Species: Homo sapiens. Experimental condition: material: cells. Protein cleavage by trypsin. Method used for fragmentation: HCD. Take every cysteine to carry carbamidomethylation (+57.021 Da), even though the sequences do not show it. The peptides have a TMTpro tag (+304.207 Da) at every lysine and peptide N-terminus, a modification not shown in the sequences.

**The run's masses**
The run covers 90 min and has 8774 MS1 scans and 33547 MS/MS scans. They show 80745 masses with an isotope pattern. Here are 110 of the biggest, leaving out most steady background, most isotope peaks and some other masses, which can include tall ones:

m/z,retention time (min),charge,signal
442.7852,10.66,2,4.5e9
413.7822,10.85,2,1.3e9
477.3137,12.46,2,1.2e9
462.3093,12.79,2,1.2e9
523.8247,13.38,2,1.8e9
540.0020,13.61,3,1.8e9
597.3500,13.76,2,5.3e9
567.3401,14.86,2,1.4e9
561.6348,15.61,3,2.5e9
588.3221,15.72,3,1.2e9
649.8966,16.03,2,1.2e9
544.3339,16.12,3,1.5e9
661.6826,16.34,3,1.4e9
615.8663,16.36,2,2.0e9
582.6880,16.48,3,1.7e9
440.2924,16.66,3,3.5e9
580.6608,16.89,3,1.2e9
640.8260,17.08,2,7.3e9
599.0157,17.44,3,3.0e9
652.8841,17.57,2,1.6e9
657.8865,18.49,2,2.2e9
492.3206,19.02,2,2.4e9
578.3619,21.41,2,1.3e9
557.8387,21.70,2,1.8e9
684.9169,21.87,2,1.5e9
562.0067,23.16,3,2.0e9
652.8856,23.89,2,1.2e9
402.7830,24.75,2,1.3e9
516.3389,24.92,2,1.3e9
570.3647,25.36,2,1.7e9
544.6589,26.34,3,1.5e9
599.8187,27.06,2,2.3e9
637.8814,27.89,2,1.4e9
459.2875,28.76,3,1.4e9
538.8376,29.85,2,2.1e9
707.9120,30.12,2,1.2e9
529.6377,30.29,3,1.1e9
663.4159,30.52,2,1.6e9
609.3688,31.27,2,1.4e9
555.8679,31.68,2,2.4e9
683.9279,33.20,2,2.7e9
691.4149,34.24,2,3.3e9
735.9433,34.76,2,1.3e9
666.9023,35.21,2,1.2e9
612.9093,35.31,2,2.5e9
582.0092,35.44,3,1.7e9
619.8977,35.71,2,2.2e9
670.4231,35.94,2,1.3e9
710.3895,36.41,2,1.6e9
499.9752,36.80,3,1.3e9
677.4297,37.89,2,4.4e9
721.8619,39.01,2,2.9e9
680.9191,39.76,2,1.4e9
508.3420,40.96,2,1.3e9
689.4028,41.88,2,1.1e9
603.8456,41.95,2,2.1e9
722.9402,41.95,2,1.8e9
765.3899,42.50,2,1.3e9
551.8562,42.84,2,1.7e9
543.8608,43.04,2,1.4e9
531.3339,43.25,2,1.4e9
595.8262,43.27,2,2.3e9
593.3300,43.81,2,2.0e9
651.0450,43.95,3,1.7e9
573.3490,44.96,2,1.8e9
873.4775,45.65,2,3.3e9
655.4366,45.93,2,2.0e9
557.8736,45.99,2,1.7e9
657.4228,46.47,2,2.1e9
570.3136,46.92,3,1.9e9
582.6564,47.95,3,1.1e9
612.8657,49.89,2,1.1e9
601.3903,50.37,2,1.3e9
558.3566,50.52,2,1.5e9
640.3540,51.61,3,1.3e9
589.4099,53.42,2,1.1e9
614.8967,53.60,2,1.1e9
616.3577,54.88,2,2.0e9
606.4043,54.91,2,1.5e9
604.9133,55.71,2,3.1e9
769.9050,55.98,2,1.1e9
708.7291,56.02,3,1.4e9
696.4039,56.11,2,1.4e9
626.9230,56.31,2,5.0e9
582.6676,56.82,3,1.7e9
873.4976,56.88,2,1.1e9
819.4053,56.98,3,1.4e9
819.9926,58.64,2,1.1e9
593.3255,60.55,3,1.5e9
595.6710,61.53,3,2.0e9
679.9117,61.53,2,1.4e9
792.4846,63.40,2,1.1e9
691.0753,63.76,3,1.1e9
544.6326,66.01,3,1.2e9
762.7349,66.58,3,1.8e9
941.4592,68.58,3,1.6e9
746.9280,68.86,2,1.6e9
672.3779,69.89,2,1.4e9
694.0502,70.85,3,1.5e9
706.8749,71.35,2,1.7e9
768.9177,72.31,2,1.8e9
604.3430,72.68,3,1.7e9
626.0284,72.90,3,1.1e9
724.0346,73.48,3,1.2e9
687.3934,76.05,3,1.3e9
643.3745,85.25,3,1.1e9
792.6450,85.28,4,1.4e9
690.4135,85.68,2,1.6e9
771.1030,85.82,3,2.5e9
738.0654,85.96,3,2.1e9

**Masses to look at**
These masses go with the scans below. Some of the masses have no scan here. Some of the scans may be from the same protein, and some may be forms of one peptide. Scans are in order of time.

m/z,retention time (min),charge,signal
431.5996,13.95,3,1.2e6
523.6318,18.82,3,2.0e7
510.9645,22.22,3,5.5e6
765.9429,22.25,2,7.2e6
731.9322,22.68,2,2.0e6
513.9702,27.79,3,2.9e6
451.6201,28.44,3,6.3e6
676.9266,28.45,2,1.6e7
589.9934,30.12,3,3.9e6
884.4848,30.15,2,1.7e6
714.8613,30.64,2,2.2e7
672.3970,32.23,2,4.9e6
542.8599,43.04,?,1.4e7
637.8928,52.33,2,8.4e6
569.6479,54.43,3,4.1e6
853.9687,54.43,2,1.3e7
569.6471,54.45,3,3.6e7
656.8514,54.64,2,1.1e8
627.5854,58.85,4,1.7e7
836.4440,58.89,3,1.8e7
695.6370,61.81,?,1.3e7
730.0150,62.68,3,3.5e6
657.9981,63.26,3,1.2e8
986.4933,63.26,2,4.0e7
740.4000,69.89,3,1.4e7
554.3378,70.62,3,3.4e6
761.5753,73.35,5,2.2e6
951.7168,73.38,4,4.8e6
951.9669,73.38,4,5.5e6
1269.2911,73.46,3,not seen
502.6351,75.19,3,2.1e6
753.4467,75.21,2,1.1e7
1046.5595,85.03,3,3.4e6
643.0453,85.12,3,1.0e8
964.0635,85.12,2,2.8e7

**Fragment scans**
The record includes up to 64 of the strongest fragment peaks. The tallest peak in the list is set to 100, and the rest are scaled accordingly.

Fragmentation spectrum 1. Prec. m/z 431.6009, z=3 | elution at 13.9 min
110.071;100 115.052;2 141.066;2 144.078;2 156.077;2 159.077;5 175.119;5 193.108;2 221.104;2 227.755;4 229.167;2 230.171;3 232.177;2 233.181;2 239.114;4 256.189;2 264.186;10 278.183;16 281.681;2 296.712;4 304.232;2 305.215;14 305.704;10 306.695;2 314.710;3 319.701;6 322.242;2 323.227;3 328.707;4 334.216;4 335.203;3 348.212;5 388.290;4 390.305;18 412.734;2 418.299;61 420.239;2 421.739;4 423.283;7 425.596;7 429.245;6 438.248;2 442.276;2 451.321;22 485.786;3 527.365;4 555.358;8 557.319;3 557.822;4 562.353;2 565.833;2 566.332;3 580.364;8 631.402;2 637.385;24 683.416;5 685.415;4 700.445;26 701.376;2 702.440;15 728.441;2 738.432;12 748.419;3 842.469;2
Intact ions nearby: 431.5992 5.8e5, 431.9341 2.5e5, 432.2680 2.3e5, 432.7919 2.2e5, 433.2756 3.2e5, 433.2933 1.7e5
Peptide candidates: unknown

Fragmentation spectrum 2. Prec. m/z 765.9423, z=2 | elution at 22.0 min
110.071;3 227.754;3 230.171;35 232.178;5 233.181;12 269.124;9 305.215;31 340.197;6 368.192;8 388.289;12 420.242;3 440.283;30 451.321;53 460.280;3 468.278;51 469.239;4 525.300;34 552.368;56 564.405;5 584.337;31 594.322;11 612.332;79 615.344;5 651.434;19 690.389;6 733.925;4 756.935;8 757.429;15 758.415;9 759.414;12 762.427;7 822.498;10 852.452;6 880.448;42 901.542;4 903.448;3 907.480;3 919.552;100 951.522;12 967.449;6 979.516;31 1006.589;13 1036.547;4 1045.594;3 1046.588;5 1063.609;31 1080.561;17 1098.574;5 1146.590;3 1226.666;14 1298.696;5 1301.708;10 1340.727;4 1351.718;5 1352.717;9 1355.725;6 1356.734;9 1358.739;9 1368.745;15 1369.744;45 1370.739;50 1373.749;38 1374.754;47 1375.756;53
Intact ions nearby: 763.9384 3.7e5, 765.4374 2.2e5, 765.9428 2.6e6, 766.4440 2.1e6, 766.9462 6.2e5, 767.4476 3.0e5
Peptide candidates:
#1 YGSPGNVTK	99%
From: Importin-8 (IPO8, O15397)
Identified fragments:
451.321,y1 +K
552.368,y2 +T
651.434,y3 +V
822.498,y5 +GN
919.552,y6 +P
460.280,y6++
1006.589,y7 +S
1063.609,y8 +G
468.278,b1 +Y
525.300,b2 +G
612.332,b3 +S
880.448,b6 +PGN
979.516,b7 +V
1080.561,b8 +T
901.542,y6-H2O
1045.594,y8-H2O
1046.588,y8-NH3
594.322,b3-H2O
440.283,a1
584.337,a3
852.452,a6
951.522,a7
756.935,precursor-H2O++
757.429,precursor-NH3++
269.124,int PGN
368.192,int PGNV
469.239,int PGNVT
305.215,intact tag

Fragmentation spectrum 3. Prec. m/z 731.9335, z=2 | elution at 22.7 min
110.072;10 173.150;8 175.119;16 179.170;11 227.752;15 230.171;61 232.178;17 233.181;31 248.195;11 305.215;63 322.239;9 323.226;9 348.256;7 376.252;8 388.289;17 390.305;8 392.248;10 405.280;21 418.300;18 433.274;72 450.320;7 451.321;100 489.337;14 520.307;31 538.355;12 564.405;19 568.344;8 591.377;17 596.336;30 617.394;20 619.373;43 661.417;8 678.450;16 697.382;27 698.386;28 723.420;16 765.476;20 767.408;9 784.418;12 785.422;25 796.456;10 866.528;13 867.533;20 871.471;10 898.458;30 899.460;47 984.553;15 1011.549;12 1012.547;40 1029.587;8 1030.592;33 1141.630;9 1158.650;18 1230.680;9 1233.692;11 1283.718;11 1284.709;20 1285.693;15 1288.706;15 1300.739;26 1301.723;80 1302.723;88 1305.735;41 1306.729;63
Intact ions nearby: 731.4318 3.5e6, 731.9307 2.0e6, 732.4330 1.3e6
Peptide candidates:
#1 QYTSNIK selected as M+1	99%
From: SEC14-like protein 1 (SEC14L1, Q92503)
Identified fragments:
451.321,y1 +K
564.405,y2 +I
678.450,y3 +N
765.476,y4 +S
866.528,y5 +T
1029.587,y6 +Y
433.274,b1 +Q
596.336,b2 +Y
697.382,b3 +T
784.418,b4 +S
898.458,b5 +N
1011.549,b6 +I
661.417,y3-NH3
405.280,a1
568.344,a2
305.215,intact tag
698.386,b3 isotope
785.422,b4 isotope
867.533,y5 isotope
899.460,b5 isotope
1012.547,b6 isotope
1030.592,y6 isotope

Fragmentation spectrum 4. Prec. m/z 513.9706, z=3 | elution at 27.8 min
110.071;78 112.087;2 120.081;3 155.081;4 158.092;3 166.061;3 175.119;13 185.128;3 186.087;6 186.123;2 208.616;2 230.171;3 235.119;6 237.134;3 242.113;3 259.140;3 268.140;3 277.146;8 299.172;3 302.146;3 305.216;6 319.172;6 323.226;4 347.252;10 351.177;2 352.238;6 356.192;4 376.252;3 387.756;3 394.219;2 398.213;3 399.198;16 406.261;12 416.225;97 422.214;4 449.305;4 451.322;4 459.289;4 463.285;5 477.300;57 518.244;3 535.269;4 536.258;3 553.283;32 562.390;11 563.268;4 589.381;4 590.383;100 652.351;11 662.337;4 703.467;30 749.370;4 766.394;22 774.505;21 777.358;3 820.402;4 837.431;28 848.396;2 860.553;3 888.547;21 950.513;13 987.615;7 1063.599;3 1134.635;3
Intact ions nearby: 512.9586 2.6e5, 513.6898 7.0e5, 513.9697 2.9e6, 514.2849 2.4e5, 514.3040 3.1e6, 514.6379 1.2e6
Peptide candidates:
#1 TAIIANVHPGSR	99%
From: Kinesin-like protein KIF15 (KIF15, Q9NS87)
Identified fragments:
175.119,y1 +R
319.172,y3 +GS
416.225,y4 +P
208.616,y4++
553.283,y5 +H
277.146,y5++
652.351,y6 +V
766.394,y7 +N
837.431,y8 +A
950.513,y9 +I
1063.599,y10 +I
1134.635,y11 +A
406.261,b1 +T
477.300,b2 +A
590.383,b3 +I
703.467,b4 +I
774.505,b5 +A
888.547,b6 +N
987.615,b7 +V
158.092,y1-NH3
302.146,y3-NH3
398.213,y4-H2O
399.198,y4-NH3
535.269,y5-H2O
536.258,y5-NH3
268.140,y5-H2O++
749.370,y7-NH3
820.402,y8-NH3
459.289,b2-H2O
449.305,a2
562.390,a3
860.553,a6
155.081,int PG
185.128,int AI
186.087,int AN
235.119,int HP
237.134,int VH
242.113,int PGS
299.172,int IAN
351.177,int NVH
422.214,int ANVH
110.071,imm. H
112.087,imm. R-NH3
305.216,intact tag

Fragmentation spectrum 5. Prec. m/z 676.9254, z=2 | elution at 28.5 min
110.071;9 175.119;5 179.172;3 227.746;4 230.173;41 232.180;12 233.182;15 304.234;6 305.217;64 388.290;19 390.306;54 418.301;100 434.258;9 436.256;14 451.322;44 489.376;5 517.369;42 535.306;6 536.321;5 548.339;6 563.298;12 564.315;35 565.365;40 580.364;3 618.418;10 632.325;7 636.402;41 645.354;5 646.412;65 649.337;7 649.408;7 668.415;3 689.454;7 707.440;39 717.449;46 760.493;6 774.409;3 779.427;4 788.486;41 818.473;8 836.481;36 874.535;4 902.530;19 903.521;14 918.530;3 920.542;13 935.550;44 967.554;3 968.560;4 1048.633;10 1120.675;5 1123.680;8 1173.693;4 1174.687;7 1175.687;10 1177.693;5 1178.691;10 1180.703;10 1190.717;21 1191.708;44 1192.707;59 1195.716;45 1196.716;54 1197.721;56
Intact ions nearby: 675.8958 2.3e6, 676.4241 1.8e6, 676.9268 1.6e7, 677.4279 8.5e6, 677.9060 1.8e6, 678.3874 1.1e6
Peptide candidates:
#1 IVEAANK	99%
From: NADH dehydrogenase [ubiquinone] 1 alpha subcomplex assembly factor 2 (NDUFAF2, Q8N183)
Identified fragments:
451.322,y1 +K
565.365,y2 +N
636.402,y3 +A
707.440,y4 +A
836.481,y5 +E
935.550,y6 +V
418.301,b1 +I
517.369,b2 +V
646.412,b3 +E
717.449,b4 +A
788.486,b5 +A
902.530,b6 +N
548.339,y2-NH3
818.473,y5-H2O
918.530,y6-NH3
390.306,a1
489.376,a2
618.418,a3
689.454,a4
760.493,a5
874.535,a6
668.415,precursor-NH3++
305.217,intact tag

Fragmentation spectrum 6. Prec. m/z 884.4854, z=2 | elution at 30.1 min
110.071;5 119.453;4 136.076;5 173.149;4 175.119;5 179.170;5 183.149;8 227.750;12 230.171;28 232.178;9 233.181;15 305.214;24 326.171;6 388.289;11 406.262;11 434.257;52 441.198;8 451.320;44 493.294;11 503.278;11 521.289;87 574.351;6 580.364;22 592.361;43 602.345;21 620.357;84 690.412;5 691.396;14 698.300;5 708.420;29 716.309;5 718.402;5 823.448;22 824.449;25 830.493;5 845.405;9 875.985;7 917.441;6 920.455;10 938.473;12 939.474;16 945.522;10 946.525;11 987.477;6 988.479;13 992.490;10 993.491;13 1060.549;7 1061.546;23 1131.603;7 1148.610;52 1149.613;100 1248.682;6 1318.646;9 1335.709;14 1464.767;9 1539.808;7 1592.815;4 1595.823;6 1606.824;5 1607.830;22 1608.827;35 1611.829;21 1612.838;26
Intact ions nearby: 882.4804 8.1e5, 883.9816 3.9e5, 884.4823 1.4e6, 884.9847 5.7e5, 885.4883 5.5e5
Peptide candidates:
#1 ESVPLDDQEK	99%
From: GPI-anchor transamidase component PIGS (PIGS, Q96S52)
Identified fragments:
451.320,y1 +K
580.364,y2 +E
708.420,y3 +Q
823.448,y4 +D
938.473,y5 +D
1148.610,y7 +PL
434.257,b1 +E
521.289,b2 +S
620.357,b3 +V
830.493,b5 +PL
945.522,b6 +D
1060.549,b7 +D
690.412,y3-H2O
691.396,y3-NH3
503.278,b2-H2O
602.345,b3-H2O
406.262,a1
493.294,a2
592.361,a3
326.171,int PLD
441.198,int PLDD
698.300,int PLDDQE
305.214,intact tag
946.525,b6 isotope

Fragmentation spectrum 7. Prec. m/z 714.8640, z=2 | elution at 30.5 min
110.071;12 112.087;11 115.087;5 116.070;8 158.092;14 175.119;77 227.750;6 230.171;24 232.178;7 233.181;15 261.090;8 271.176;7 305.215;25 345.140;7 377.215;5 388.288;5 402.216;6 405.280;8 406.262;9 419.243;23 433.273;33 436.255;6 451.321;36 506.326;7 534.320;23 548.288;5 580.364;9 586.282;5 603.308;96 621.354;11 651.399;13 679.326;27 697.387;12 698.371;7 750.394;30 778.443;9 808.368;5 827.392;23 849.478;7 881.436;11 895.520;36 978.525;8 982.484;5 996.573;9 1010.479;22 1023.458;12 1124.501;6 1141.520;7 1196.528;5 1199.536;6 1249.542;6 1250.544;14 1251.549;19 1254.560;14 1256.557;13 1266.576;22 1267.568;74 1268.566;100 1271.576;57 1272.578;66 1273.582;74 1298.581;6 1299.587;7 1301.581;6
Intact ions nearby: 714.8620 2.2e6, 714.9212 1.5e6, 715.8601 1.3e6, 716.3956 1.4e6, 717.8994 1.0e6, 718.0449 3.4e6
Peptide candidates:
#1 TSQEMEMLR	99%
From: Kinesin-like protein KIF15 (KIF15, Q9NS87)
Identified fragments:
175.119,y1 +R
419.243,y3 +ML
548.288,y4 +E
679.326,y5 +M
808.368,y6 +E
1023.458,y8 +SQ
406.262,b1 +T
621.354,b3 +SQ
750.394,b4 +E
881.436,b5 +M
1010.479,b6 +E
1141.520,b7 +M
158.092,y1-NH3
271.176,y2-NH3
402.216,y3-NH3
1124.501,b7-NH3
982.484,a6
345.140,int SQE
112.087,imm. R-NH3
305.215,intact tag

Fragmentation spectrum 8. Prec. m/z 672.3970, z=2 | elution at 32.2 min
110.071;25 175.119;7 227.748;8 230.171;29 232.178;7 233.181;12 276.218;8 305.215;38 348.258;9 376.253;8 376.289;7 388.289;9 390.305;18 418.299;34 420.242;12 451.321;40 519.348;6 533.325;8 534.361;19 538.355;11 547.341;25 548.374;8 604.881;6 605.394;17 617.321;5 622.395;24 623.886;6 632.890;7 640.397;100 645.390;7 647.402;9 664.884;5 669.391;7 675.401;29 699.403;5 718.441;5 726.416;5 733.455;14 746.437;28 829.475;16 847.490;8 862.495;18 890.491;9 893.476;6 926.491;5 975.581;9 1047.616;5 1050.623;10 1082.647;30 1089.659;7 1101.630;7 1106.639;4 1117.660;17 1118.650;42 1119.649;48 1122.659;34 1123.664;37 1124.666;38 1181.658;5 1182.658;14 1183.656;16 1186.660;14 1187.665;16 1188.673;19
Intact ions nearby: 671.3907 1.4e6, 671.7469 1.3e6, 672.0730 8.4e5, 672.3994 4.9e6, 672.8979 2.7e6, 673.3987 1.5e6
Peptide candidates:
#1 ALEGMSK	90%
From: RNA-binding protein 34 (RBM34, P42696)
Identified fragments:
451.321,y1 +K
538.355,y2 +S
669.391,y3 +M
726.416,y4 +G
376.253,b1 +A
675.401,b4 +LEG
893.476,b6 +MS
348.258,a1
647.402,a4
305.215,intact tag

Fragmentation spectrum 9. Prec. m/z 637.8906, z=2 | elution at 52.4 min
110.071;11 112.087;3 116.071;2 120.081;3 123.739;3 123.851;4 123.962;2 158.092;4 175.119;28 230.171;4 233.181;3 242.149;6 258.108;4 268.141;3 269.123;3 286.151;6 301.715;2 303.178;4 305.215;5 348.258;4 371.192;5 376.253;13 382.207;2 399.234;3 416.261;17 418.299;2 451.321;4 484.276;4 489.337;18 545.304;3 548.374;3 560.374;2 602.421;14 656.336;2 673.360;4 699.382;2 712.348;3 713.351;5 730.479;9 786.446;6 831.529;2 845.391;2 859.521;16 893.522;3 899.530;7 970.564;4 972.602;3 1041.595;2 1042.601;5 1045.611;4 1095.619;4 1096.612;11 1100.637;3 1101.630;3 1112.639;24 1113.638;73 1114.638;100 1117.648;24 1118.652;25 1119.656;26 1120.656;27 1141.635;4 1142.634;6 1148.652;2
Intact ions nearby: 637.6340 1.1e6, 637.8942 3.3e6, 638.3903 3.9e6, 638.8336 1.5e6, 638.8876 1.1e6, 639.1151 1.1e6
Peptide candidates:
#1 ALLQELQR	99%
From: Adenine DNA glycosylase (MUTYH, Q9UIF7)
Identified fragments:
175.119,y1 +R
303.178,y2 +Q
416.261,y3 +L
545.304,y4 +E
673.360,y5 +Q
786.446,y6 +L
899.530,y7 +L
376.253,b1 +A
489.337,b2 +L
602.421,b3 +L
730.479,b4 +Q
859.521,b5 +E
972.602,b6 +L
158.092,y1-NH3
286.151,y2-NH3
399.234,y3-NH3
656.336,y5-NH3
348.258,a1
831.529,a5
371.192,int LQE
484.276,int LLQE
112.087,imm. R-NH3
305.215,intact tag

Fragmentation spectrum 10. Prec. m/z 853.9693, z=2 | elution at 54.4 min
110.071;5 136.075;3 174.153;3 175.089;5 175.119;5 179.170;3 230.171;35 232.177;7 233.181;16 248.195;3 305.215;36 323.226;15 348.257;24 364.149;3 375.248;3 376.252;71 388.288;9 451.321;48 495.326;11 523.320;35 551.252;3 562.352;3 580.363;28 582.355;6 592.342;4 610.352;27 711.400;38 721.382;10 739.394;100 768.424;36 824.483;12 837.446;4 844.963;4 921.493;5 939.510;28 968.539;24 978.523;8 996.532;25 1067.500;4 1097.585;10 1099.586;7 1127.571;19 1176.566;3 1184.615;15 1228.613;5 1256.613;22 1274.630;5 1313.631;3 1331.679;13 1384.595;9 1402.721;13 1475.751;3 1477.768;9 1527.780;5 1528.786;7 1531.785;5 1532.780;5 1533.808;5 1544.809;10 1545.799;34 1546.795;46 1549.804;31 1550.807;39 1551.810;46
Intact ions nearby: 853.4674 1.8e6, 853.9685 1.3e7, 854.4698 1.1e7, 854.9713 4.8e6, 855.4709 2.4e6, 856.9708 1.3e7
Peptide candidates:
#1 AFSEISGMEK	99%
From: Kinesin-like protein KIF15 (KIF15, Q9NS87)
Identified fragments:
451.321,y1 +K
580.363,y2 +E
711.400,y3 +M
768.424,y4 +G
968.539,y6 +IS
1097.585,y7 +E
1184.615,y8 +S
1331.679,y9 +F
376.252,b1 +A
523.320,b2 +F
610.352,b3 +S
739.394,b4 +E
939.510,b6 +IS
996.532,b7 +G
1127.571,b8 +M
1256.613,b9 +E
562.352,y2-H2O
837.446,y5-H2O
592.342,b3-H2O
721.382,b4-H2O
921.493,b6-H2O
978.523,b7-H2O
348.257,a1
495.326,a2
582.355,a3
1228.613,a9
844.963,precursor-H2O++
364.149,int FSE
305.215,intact tag

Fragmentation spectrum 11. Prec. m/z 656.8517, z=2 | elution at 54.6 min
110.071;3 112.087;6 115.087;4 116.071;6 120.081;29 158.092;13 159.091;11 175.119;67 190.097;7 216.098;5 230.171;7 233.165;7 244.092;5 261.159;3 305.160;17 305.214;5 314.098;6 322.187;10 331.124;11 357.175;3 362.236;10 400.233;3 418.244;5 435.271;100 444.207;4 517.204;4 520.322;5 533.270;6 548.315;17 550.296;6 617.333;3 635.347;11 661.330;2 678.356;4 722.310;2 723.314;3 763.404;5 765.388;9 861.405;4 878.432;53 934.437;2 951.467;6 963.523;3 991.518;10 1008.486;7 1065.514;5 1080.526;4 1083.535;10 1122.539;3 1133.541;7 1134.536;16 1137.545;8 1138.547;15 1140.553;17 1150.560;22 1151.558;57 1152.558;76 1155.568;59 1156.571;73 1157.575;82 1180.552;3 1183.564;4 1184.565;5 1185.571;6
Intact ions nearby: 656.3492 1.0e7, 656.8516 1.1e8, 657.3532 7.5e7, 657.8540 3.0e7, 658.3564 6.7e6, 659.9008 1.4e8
Peptide candidates:
#1 GWSQDLFR	99%
From: NADH dehydrogenase [ubiquinone] 1 alpha subcomplex assembly factor 2 (NDUFAF2, Q8N183)
Identified fragments:
175.119,y1 +R
322.187,y2 +F
435.271,y3 +L
550.296,y4 +D
678.356,y5 +Q
765.388,y6 +S
951.467,y7 +W
362.236,b1 +G
548.315,b2 +W
635.347,b3 +S
763.404,b4 +Q
878.432,b5 +D
991.518,b6 +L
158.092,y1-NH3
305.160,y2-NH3
418.244,y3-NH3
533.270,y4-NH3
661.330,y5-NH3
934.437,y7-NH3
617.333,b3-H2O
861.405,b5-NH3
520.322,a2
963.523,a6
216.098,int SQ
233.165,int LF-CO
244.092,int QD
261.159,int LF
331.124,int SQD
357.175,int QDL
444.207,int SQDL
517.204,int WSQD
112.087,imm. R-NH3
120.081,imm. F
159.091,imm. W
305.214,intact tag

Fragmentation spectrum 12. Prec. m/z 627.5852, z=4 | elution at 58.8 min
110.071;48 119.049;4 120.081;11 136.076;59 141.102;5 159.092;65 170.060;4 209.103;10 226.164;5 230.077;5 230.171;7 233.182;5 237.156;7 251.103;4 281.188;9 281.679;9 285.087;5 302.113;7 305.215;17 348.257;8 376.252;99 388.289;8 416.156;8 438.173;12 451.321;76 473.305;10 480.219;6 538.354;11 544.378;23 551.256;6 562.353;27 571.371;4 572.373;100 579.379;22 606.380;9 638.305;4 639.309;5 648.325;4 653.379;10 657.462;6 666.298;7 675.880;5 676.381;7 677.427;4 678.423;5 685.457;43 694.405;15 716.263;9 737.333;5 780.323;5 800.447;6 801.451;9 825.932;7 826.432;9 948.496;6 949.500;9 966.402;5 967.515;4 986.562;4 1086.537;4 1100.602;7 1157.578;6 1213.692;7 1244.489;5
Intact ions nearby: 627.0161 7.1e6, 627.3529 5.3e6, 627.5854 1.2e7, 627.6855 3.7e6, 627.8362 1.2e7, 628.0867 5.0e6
Peptide candidates:
#1 APVIWDNIHANDYDQK	99%
From: Protein O-GlcNAcase (OGA, O60502)
Identified fragments:
451.321,y1 +K
226.164,y1++
579.379,y2 +Q
694.405,y3 +D
1086.537,y6 +NDY
1157.578,y7 +A
376.252,b1 +A
473.305,b2 +P
572.373,b3 +V
685.457,b4 +I
986.562,b6 +WD
1100.602,b7 +N
1213.692,b8 +I
675.880,b9++ +H
825.932,b12++ +AND
562.353,y2-NH3
281.679,y2-NH3++
639.309,y8-NH3++
348.257,a1
544.378,a3
657.462,a4
209.103,int HA
230.077,int DN
302.113,int WD
416.156,int WDN
438.173,int HAND
480.219,int DNIH
110.071,imm. H
136.076,imm. Y
159.092,imm. W
305.215,intact tag
676.381,b9++ isotope
826.432,b12++ isotope

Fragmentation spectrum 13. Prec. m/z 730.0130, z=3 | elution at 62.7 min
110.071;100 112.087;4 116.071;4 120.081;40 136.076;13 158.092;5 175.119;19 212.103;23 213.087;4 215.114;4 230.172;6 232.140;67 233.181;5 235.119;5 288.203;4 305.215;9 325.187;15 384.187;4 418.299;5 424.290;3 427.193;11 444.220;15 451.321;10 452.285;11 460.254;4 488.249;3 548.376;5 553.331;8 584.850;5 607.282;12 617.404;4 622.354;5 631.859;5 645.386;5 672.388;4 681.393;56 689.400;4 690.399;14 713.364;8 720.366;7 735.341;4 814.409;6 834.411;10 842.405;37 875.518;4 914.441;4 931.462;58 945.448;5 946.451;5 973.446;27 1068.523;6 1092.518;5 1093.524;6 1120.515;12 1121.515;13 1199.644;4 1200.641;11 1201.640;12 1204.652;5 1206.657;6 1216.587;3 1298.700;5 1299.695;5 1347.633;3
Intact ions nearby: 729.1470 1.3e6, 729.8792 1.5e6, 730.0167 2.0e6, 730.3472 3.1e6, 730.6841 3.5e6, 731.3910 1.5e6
Peptide candidates:
#1 FTCEMFHPNIYPDGR	99%
From: Ubiquitin-conjugating enzyme E2 G2 (UBE2G2, P60604)
Identified fragments:
175.119,y1 +R
232.140,y2 +G
444.220,y4 +PD
607.282,y5 +Y
720.366,y6 +I
834.411,y7 +N
931.462,y8 +P
1068.523,y9 +H
452.285,b1 +F
553.331,b2 +T
713.364,b3 +C
842.405,b4 +E
973.446,b5 +M
1120.515,b6 +F
158.092,y1-NH3
215.114,y2-NH3
427.193,y4-NH3
914.441,y8-NH3
424.290,a1
814.409,a4
945.448,a5
1092.518,a6
212.103,int PN
213.087,int PD
235.119,int HP
325.187,int PNI
488.249,int PNIY
110.071,imm. H
112.087,imm. R-NH3
120.081,imm. F
136.076,imm. Y
305.215,intact tag
946.451,a5 isotope
1093.524,a6 isotope
1121.515,b6 isotope

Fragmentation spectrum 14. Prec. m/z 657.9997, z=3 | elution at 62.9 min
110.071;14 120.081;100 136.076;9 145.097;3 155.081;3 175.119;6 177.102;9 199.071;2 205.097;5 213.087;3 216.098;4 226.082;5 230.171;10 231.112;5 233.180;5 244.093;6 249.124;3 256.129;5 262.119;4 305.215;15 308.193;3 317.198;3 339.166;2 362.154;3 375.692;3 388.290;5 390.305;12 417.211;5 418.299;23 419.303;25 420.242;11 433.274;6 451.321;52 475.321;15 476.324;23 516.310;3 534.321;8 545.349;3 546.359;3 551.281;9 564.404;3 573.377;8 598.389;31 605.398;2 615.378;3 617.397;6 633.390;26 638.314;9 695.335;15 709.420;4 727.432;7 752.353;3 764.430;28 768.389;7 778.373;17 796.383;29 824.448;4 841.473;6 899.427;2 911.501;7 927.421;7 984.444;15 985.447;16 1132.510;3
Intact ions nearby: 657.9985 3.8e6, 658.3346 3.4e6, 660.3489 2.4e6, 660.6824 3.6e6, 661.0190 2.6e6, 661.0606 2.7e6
Peptide candidates:
#1 DMSGTMGFNEFK	99%
From: Sorcin (SRI, P30626)
Identified fragments:
451.321,y1 +K
598.389,y2 +F
727.432,y3 +E
841.473,y4 +N
420.242,b1 +D
551.281,b2 +M
638.314,b3 +S
695.335,b4 +G
796.383,b5 +T
927.421,b6 +M
984.444,b7 +G
709.420,y3-H2O
824.448,y4-NH3
778.373,b5-H2O
768.389,a5
899.427,a6
177.102,int GF-CO
205.097,int GF
216.098,int NE-CO
226.082,int NE-H2O
244.093,int NE
262.119,int FN
120.081,imm. F
305.215,intact tag
985.447,b7 isotope

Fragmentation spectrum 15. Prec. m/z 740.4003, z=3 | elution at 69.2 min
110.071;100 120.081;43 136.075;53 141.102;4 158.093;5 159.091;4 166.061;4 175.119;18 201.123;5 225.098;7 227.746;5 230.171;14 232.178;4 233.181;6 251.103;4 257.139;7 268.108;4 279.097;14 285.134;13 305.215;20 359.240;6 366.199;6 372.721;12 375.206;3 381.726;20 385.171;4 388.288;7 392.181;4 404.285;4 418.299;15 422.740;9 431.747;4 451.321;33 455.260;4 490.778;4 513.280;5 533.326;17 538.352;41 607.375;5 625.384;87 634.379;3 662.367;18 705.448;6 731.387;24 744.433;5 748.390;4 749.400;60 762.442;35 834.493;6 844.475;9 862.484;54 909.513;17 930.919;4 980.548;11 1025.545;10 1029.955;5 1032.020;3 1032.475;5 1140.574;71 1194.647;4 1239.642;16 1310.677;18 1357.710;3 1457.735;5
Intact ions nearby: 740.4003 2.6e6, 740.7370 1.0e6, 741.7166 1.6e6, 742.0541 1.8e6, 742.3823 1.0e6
Peptide candidates:
#1 LDESIYDVAFHSSK	99%
From: Striatin-3 (STRN3, Q13033)
Identified fragments:
451.321,y1 +K
538.352,y2 +S
625.384,y3 +S
762.442,y4 +H
381.726,y4++
909.513,y5 +F
455.260,y5++
980.548,y6 +A
490.778,y6++
1194.647,y8 +DV
1357.710,y9 +Y
418.299,b1 +L
533.326,b2 +D
662.367,b3 +E
749.400,b4 +S
862.484,b5 +I
1025.545,b6 +Y
1140.574,b7 +D
1239.642,b8 +V
1310.677,b9 +A
607.375,y3-H2O
744.433,y4-H2O
372.721,y4-H2O++
731.387,b4-H2O
844.475,b5-H2O
634.379,a3
834.493,a5
201.123,int SI
225.098,int HS
251.103,int YD-CO
257.139,int FH-CO
279.097,int YD
285.134,int FH
392.181,int IYD
110.071,imm. H
120.081,imm. F
136.075,imm. Y
305.215,intact tag

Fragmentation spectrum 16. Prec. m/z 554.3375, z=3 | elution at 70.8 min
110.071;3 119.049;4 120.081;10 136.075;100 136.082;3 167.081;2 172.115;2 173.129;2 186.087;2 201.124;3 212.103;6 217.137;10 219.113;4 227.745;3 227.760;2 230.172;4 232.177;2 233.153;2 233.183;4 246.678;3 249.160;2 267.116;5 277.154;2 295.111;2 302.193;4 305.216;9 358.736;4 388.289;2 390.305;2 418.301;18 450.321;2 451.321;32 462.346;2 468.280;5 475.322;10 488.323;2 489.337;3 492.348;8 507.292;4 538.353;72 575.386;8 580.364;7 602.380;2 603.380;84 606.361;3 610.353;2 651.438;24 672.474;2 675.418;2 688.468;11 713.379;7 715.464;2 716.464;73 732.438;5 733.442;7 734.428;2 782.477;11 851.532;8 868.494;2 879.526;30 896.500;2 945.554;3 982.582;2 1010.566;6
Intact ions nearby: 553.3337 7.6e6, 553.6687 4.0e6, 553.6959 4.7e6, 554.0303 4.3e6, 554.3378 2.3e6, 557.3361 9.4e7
Peptide candidates:
#1 IGQLYMISK	99%
From: Cytoplasmic phosphatidylinositol transfer protein 1 (PITPNC1, Q9UKF7)
Identified fragments:
451.321,y1 +K
538.353,y2 +S
651.438,y3 +I
782.477,y4 +M
418.301,b1 +I
475.322,b2 +G
603.380,b3 +Q
716.464,b4 +L
879.526,b5 +Y
1010.566,b6 +M
390.305,a1
575.386,a3
688.468,a4
851.532,a5
173.129,int IS-CO
186.087,int GQ
201.124,int IS
249.160,int LY-CO
267.116,int YM-CO
277.154,int LY
295.111,int YM
136.075,imm. Y
305.216,intact tag

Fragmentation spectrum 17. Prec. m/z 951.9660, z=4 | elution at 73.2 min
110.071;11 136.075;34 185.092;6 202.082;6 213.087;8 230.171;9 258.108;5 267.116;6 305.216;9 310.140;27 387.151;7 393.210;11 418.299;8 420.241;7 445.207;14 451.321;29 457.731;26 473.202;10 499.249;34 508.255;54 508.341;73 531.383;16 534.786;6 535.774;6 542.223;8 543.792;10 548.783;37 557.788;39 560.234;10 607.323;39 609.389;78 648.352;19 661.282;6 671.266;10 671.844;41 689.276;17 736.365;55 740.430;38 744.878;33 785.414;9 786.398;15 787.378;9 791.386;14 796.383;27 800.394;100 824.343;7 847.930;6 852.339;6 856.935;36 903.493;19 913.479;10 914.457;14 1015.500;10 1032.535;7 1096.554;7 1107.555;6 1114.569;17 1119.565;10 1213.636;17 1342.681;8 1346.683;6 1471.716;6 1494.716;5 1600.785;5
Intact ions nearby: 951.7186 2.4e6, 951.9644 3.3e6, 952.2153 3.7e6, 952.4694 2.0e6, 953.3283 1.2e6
Peptide candidates:
#1 DIDHETVVEEQIIGENSPPDYSEYMTGK selected as M+1	60%
#2 DIDHETVVEEQIIGEN[+0.9840]SPPDYSEYMTGK	40%
The 1 Da shift has two readings: isotope or deamidation.
From: Transcriptional repressor protein YY1 (YY1, P25490)
Identified fragments (top candidate):
451.321,y1 +K
508.341,y2 +G
609.389,y3 +T
740.430,y4 +M
903.493,y5 +Y
1032.535,y6 +E
1119.565,y7 +S
1494.716,y10 +PDY
796.383,y11++ +P
420.241,b1 +D
648.352,b3 +ID
785.414,b4 +H
393.210,b4++
914.457,b5 +E
457.731,b5++
1015.500,b6 +T
508.255,b6++
1114.569,b7 +V
557.788,b7++
1213.636,b8 +V
607.323,b8++
1342.681,b9 +E
671.844,b9++
1471.716,b10 +E
736.365,b10++
800.394,b11++ +Q
856.935,b12++ +I
913.479,b13++ +I
787.378,y11-H2O++
499.249,b6-H2O++
1096.554,b7-H2O
548.783,b7-H2O++
791.386,b11-H2O++
847.930,b12-H2O++
185.092,int SP
202.082,int NS
213.087,int PD
258.108,int EQ
310.140,int PPD
387.151,int EEQ
473.202,int PPDY
560.234,int PPDYS
689.276,int PPDYSE
110.071,imm. H
136.075,imm. Y
305.216,intact tag

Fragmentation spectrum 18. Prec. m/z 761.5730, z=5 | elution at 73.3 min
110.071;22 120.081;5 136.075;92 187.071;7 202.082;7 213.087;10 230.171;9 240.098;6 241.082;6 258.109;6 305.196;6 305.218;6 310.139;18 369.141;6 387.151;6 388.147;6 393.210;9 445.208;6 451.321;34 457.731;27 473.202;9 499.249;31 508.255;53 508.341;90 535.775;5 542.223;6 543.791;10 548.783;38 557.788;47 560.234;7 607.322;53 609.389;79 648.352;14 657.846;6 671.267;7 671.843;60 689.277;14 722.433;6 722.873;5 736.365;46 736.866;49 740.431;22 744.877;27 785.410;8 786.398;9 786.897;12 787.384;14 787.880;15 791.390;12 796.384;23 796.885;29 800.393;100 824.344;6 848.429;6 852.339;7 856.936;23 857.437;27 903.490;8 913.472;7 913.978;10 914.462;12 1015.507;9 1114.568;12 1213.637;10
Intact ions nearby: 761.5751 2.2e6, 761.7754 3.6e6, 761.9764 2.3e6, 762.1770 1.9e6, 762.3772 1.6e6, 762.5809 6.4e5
Peptide candidates:
#1 DIDHETVVEEQIIGENSPPDYSEYMTGK	99%
From: Transcriptional repressor protein YY1 (YY1, P25490)
Identified fragments:
451.321,y1 +K
508.341,y2 +G
609.389,y3 +T
305.196,y3++
740.431,y4 +M
903.490,y5 +Y
796.384,y11++
648.352,b3 +DID
785.410,b4 +H
393.210,b4++
457.731,b5++ +E
1015.507,b6 +T
508.255,b6++
1114.568,b7 +V
557.788,b7++
1213.637,b8 +V
607.322,b8++
671.843,b9++ +E
736.365,b10++ +E
800.393,b11++ +Q
856.936,b12++ +I
913.472,b13++ +I
787.384,y11-H2O++
499.249,b6-H2O++
548.783,b7-H2O++
791.390,b11-H2O++
848.429,b12-NH3++
187.071,int GE
202.082,int NS
213.087,int PD
240.098,int EQ-H2O
258.109,int EQ
310.139,int PPD
369.141,int EEQ-H2O
387.151,int EEQ
388.147,int GENS
473.202,int PPDY
560.234,int PPDYS
689.277,int PPDYSE
110.071,imm. H
136.075,imm. Y
736.866,b10++ isotope
787.880,y11-H2O++ isotope
796.885,y11++ isotope
857.437,b12++ isotope
913.978,b13++ isotope

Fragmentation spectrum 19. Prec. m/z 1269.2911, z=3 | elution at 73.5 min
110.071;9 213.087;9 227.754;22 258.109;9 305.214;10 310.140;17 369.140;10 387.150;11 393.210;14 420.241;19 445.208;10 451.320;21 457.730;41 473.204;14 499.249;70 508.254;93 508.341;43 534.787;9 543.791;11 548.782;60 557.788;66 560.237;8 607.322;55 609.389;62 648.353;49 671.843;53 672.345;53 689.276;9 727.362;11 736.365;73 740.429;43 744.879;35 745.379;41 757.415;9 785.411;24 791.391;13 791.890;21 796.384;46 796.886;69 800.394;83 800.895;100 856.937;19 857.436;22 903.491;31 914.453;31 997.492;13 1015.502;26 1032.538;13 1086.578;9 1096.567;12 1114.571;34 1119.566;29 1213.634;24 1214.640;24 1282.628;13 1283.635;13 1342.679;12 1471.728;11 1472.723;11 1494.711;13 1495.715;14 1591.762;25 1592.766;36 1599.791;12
Peptide candidates:
#1 DIDHETVVEEQIIGENSPPDYSEYMTGK selected as M+2	95%
From: Transcriptional repressor protein YY1 (YY1, P25490)
Identified fragments:
451.320,y1 +K
508.341,y2 +G
609.389,y3 +T
740.429,y4 +M
903.491,y5 +Y
1032.538,y6 +E
1119.566,y7 +S
1282.628,y8 +Y
1494.711,y10 +PD
1591.762,y11 +P
796.384,y11++
420.241,b1 +D
648.353,b3 +ID
785.411,b4 +H
393.210,b4++
914.453,b5 +E
457.730,b5++
1015.502,b6 +T
508.254,b6++
1114.571,b7 +V
557.788,b7++
1213.634,b8 +V
607.322,b8++
1342.679,b9 +E
671.843,b9++
1471.728,b10 +E
736.365,b10++
1599.791,b11 +Q
800.394,b11++
856.937,b12++ +I
997.492,b6-H2O
499.249,b6-H2O++
1096.567,b7-H2O
548.782,b7-H2O++
727.362,b10-H2O++
791.391,b11-H2O++
757.415,a4
1086.578,a7
213.087,int PD
258.109,int EQ
310.140,int PPD
369.140,int EEQ-H2O
387.150,int EEQ
473.204,int PPDY
560.237,int PPDYS
689.276,int PPDYSE
110.071,imm. H
305.214,intact tag
672.345,b9++ isotope
791.890,b11-H2O++ isotope
796.886,y11++ isotope
800.895,b11++ isotope
857.436,b12++ isotope
1214.640,b8 isotope
1283.635,y8 isotope
1472.723,b10 isotope
1495.715,y10 isotope
1592.766,y11 isotope

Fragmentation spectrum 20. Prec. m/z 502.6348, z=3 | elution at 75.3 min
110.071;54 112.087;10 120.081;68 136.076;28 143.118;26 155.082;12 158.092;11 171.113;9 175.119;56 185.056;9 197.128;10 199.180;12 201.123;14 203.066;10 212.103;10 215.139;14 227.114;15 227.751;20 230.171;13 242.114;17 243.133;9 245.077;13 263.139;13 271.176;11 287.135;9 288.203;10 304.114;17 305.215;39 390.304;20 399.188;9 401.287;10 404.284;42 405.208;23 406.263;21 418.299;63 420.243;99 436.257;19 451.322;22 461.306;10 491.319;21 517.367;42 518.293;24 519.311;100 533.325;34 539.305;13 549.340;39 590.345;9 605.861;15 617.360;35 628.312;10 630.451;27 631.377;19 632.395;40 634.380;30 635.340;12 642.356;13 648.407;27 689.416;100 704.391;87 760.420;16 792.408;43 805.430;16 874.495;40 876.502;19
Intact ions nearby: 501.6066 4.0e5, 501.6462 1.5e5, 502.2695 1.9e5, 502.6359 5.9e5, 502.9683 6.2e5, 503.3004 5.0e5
Peptide candidates:
#1 DVLGISDTLIR	99%
From: Cystathionine gamma-lyase (CTH, P32929)
Identified fragments:
175.119,y1 +R
288.203,y2 +I
401.287,y3 +L
617.360,y5 +DT
704.391,y6 +S
874.495,y8 +GI
420.243,b1 +D
519.311,b2 +V
632.395,b3 +L
689.416,b4 +G
158.092,y1-NH3
271.176,y2-NH3
491.319,a2
304.114,int SDT
112.087,imm. R-NH3
305.215,intact tag

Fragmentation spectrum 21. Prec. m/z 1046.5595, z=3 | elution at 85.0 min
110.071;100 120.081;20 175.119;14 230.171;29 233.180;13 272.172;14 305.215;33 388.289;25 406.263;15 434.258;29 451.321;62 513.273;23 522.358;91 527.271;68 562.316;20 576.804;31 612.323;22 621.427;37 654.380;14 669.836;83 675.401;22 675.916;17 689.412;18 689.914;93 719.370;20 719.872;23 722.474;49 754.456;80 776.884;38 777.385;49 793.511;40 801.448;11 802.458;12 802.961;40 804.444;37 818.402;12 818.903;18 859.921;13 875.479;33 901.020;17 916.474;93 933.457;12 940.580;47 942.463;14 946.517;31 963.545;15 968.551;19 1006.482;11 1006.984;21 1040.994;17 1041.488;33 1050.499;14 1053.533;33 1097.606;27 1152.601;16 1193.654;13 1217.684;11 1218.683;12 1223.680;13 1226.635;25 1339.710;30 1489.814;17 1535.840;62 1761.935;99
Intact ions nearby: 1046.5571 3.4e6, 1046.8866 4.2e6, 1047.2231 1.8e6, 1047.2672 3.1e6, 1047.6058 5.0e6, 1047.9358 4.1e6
Peptide candidates:
#1 TFTFDHVADVDTTQESVFATVAK	90%
From: Kinesin-like protein KIF15 (KIF15, Q9NS87)
Identified fragments:
451.321,y1 +K
522.358,y2 +A
621.427,y3 +V
722.474,y4 +T
793.511,y5 +A
940.580,y6 +F
406.263,b1 +T
654.380,b3 +FT
801.448,b4 +F
916.474,b5 +D
1053.533,b6 +H
527.271,b6++
1152.601,b7 +V
576.804,b7++
612.323,b8++ +A
669.836,b9++ +D
719.370,b10++ +V
776.884,b11++ +D
1006.482,b15++
818.402,b12-H2O++
933.457,b14-NH3++
1040.994,b16-H2O++
1041.488,b16-NH3++
110.071,imm. H
120.081,imm. F
305.215,intact tag
719.872,b10++ isotope
777.385,b11++ isotope
818.903,b12-H2O++ isotope
1006.984,b15++ isotope

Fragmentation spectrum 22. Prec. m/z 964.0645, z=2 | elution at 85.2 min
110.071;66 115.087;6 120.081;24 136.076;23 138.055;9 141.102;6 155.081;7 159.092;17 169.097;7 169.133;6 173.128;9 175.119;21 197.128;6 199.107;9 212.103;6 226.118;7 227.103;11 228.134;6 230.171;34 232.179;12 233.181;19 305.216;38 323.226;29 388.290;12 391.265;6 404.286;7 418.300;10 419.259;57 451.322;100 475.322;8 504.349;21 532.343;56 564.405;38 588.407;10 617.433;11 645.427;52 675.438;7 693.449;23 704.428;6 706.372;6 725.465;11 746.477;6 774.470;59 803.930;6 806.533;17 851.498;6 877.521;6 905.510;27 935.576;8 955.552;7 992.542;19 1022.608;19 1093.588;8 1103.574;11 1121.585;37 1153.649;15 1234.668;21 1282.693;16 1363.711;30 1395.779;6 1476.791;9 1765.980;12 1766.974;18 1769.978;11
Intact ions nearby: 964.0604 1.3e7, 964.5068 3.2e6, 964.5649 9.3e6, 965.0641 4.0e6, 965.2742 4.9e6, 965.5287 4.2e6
Peptide candidates:
#1 NLIEMSELEIK	90%
From: Sorting nexin-5 (SNX5, Q9Y5X3)
Identified fragments:
451.322,y1 +K
564.405,y2 +I
693.449,y3 +E
806.533,y4 +L
935.576,y5 +E
1022.608,y6 +S
1153.649,y7 +M
1282.693,y8 +E
1395.779,y9 +I
419.259,b1 +N
532.343,b2 +L
645.427,b3 +I
774.470,b4 +E
905.510,b5 +M
992.542,b6 +S
1121.585,b7 +E
1234.668,b8 +L
1363.711,b9 +E
1476.791,b10 +I
675.438,y3-H2O
1103.574,b7-H2O
391.265,a1
504.349,a2
617.433,a3
746.477,a4
877.521,a5
1093.588,a7
955.552,precursor-NH3++
305.216,intact tag

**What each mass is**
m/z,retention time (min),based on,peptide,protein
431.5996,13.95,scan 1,unlabelled,-
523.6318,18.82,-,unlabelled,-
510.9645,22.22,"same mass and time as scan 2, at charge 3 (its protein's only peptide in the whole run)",YGSPGNVTK,IPO8 (rests on one peptide)
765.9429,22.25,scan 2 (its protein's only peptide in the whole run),YGSPGNVTK,IPO8 (rests on one peptide)
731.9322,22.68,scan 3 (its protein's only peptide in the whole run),QYTSNIK selected as M+1,SEC14L1 (rests on one peptide)
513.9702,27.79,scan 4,TAIIANVHPGSR,KIF15
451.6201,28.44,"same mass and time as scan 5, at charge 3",IVEAANK,NDUFAF2
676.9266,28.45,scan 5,IVEAANK,NDUFAF2
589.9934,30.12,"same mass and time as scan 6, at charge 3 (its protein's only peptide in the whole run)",ESVPLDDQEK,PIGS (rests on one peptide)
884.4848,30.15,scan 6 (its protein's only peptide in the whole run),ESVPLDDQEK,PIGS (rests on one peptide)
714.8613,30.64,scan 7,TSQEMEMLR,KIF15
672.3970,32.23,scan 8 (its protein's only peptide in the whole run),ALEGMSK,RBM34 (rests on one peptide)
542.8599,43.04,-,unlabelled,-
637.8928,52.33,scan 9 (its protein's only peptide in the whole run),ALLQELQR,MUTYH (rests on one peptide)
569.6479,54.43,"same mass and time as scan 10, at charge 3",AFSEISGMEK,KIF15
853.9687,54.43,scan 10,AFSEISGMEK,KIF15
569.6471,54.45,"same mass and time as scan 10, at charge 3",AFSEISGMEK,KIF15
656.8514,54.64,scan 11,GWSQDLFR,NDUFAF2
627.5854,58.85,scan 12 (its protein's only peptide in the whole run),APVIWDNIHANDYDQK,OGA (rests on one peptide)
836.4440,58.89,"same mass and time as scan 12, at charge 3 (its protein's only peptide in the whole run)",APVIWDNIHANDYDQK,OGA (rests on one peptide)
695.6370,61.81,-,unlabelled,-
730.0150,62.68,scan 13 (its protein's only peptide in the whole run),FTCEMFHPNIYPDGR,UBE2G2 (rests on one peptide)
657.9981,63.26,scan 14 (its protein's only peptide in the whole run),DMSGTMGFNEFK,SRI (rests on one peptide)
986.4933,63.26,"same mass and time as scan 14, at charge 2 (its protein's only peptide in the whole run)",DMSGTMGFNEFK,SRI (rests on one peptide)
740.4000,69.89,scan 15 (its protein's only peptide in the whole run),LDESIYDVAFHSSK,STRN3 (rests on one peptide)
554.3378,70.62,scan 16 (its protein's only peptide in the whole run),IGQLYMISK,PITPNC1 (rests on one peptide)
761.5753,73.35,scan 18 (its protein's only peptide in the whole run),DIDHETVVEEQIIGENSPPDYSEYMTGK,YY1 (rests on one peptide)
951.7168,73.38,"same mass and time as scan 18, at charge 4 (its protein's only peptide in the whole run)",DIDHETVVEEQIIGENSPPDYSEYMTGK,YY1 (rests on one peptide)
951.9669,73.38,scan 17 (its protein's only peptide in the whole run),DIDHETVVEEQIIGENSPPDYSEYMTGK selected as M+1 (uncertain),YY1 (rests on one peptide)
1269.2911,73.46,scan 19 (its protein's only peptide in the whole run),DIDHETVVEEQIIGENSPPDYSEYMTGK selected as M+2,YY1 (rests on one peptide)
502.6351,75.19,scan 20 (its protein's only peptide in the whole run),DVLGISDTLIR,CTH (rests on one peptide)
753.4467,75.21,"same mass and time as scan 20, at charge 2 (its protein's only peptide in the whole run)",DVLGISDTLIR,CTH (rests on one peptide)
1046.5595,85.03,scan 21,TFTFDHVADVDTTQESVFATVAK,KIF15
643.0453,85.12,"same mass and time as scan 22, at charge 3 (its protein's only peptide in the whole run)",NLIEMSELEIK,SNX5 (rests on one peptide)
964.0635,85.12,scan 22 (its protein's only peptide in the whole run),NLIEMSELEIK,SNX5 (rests on one peptide)

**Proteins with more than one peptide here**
- Scans 4, 7, 10 and 21: 4 peptides of Kinesin-like protein KIF15 (KIF15, Q9NS87). These scans cover residues 69-91, 334-345, 550-559 and 1322-1330 of its 1388 residues.
- Scans 5 and 11: 2 peptides of NADH dehydrogenase [ubiquinone] 1 alpha subcomplex assembly factor 2 (NDUFAF2, Q8N183). These scans cover residues 2-9 and 51-57 of its 169 residues.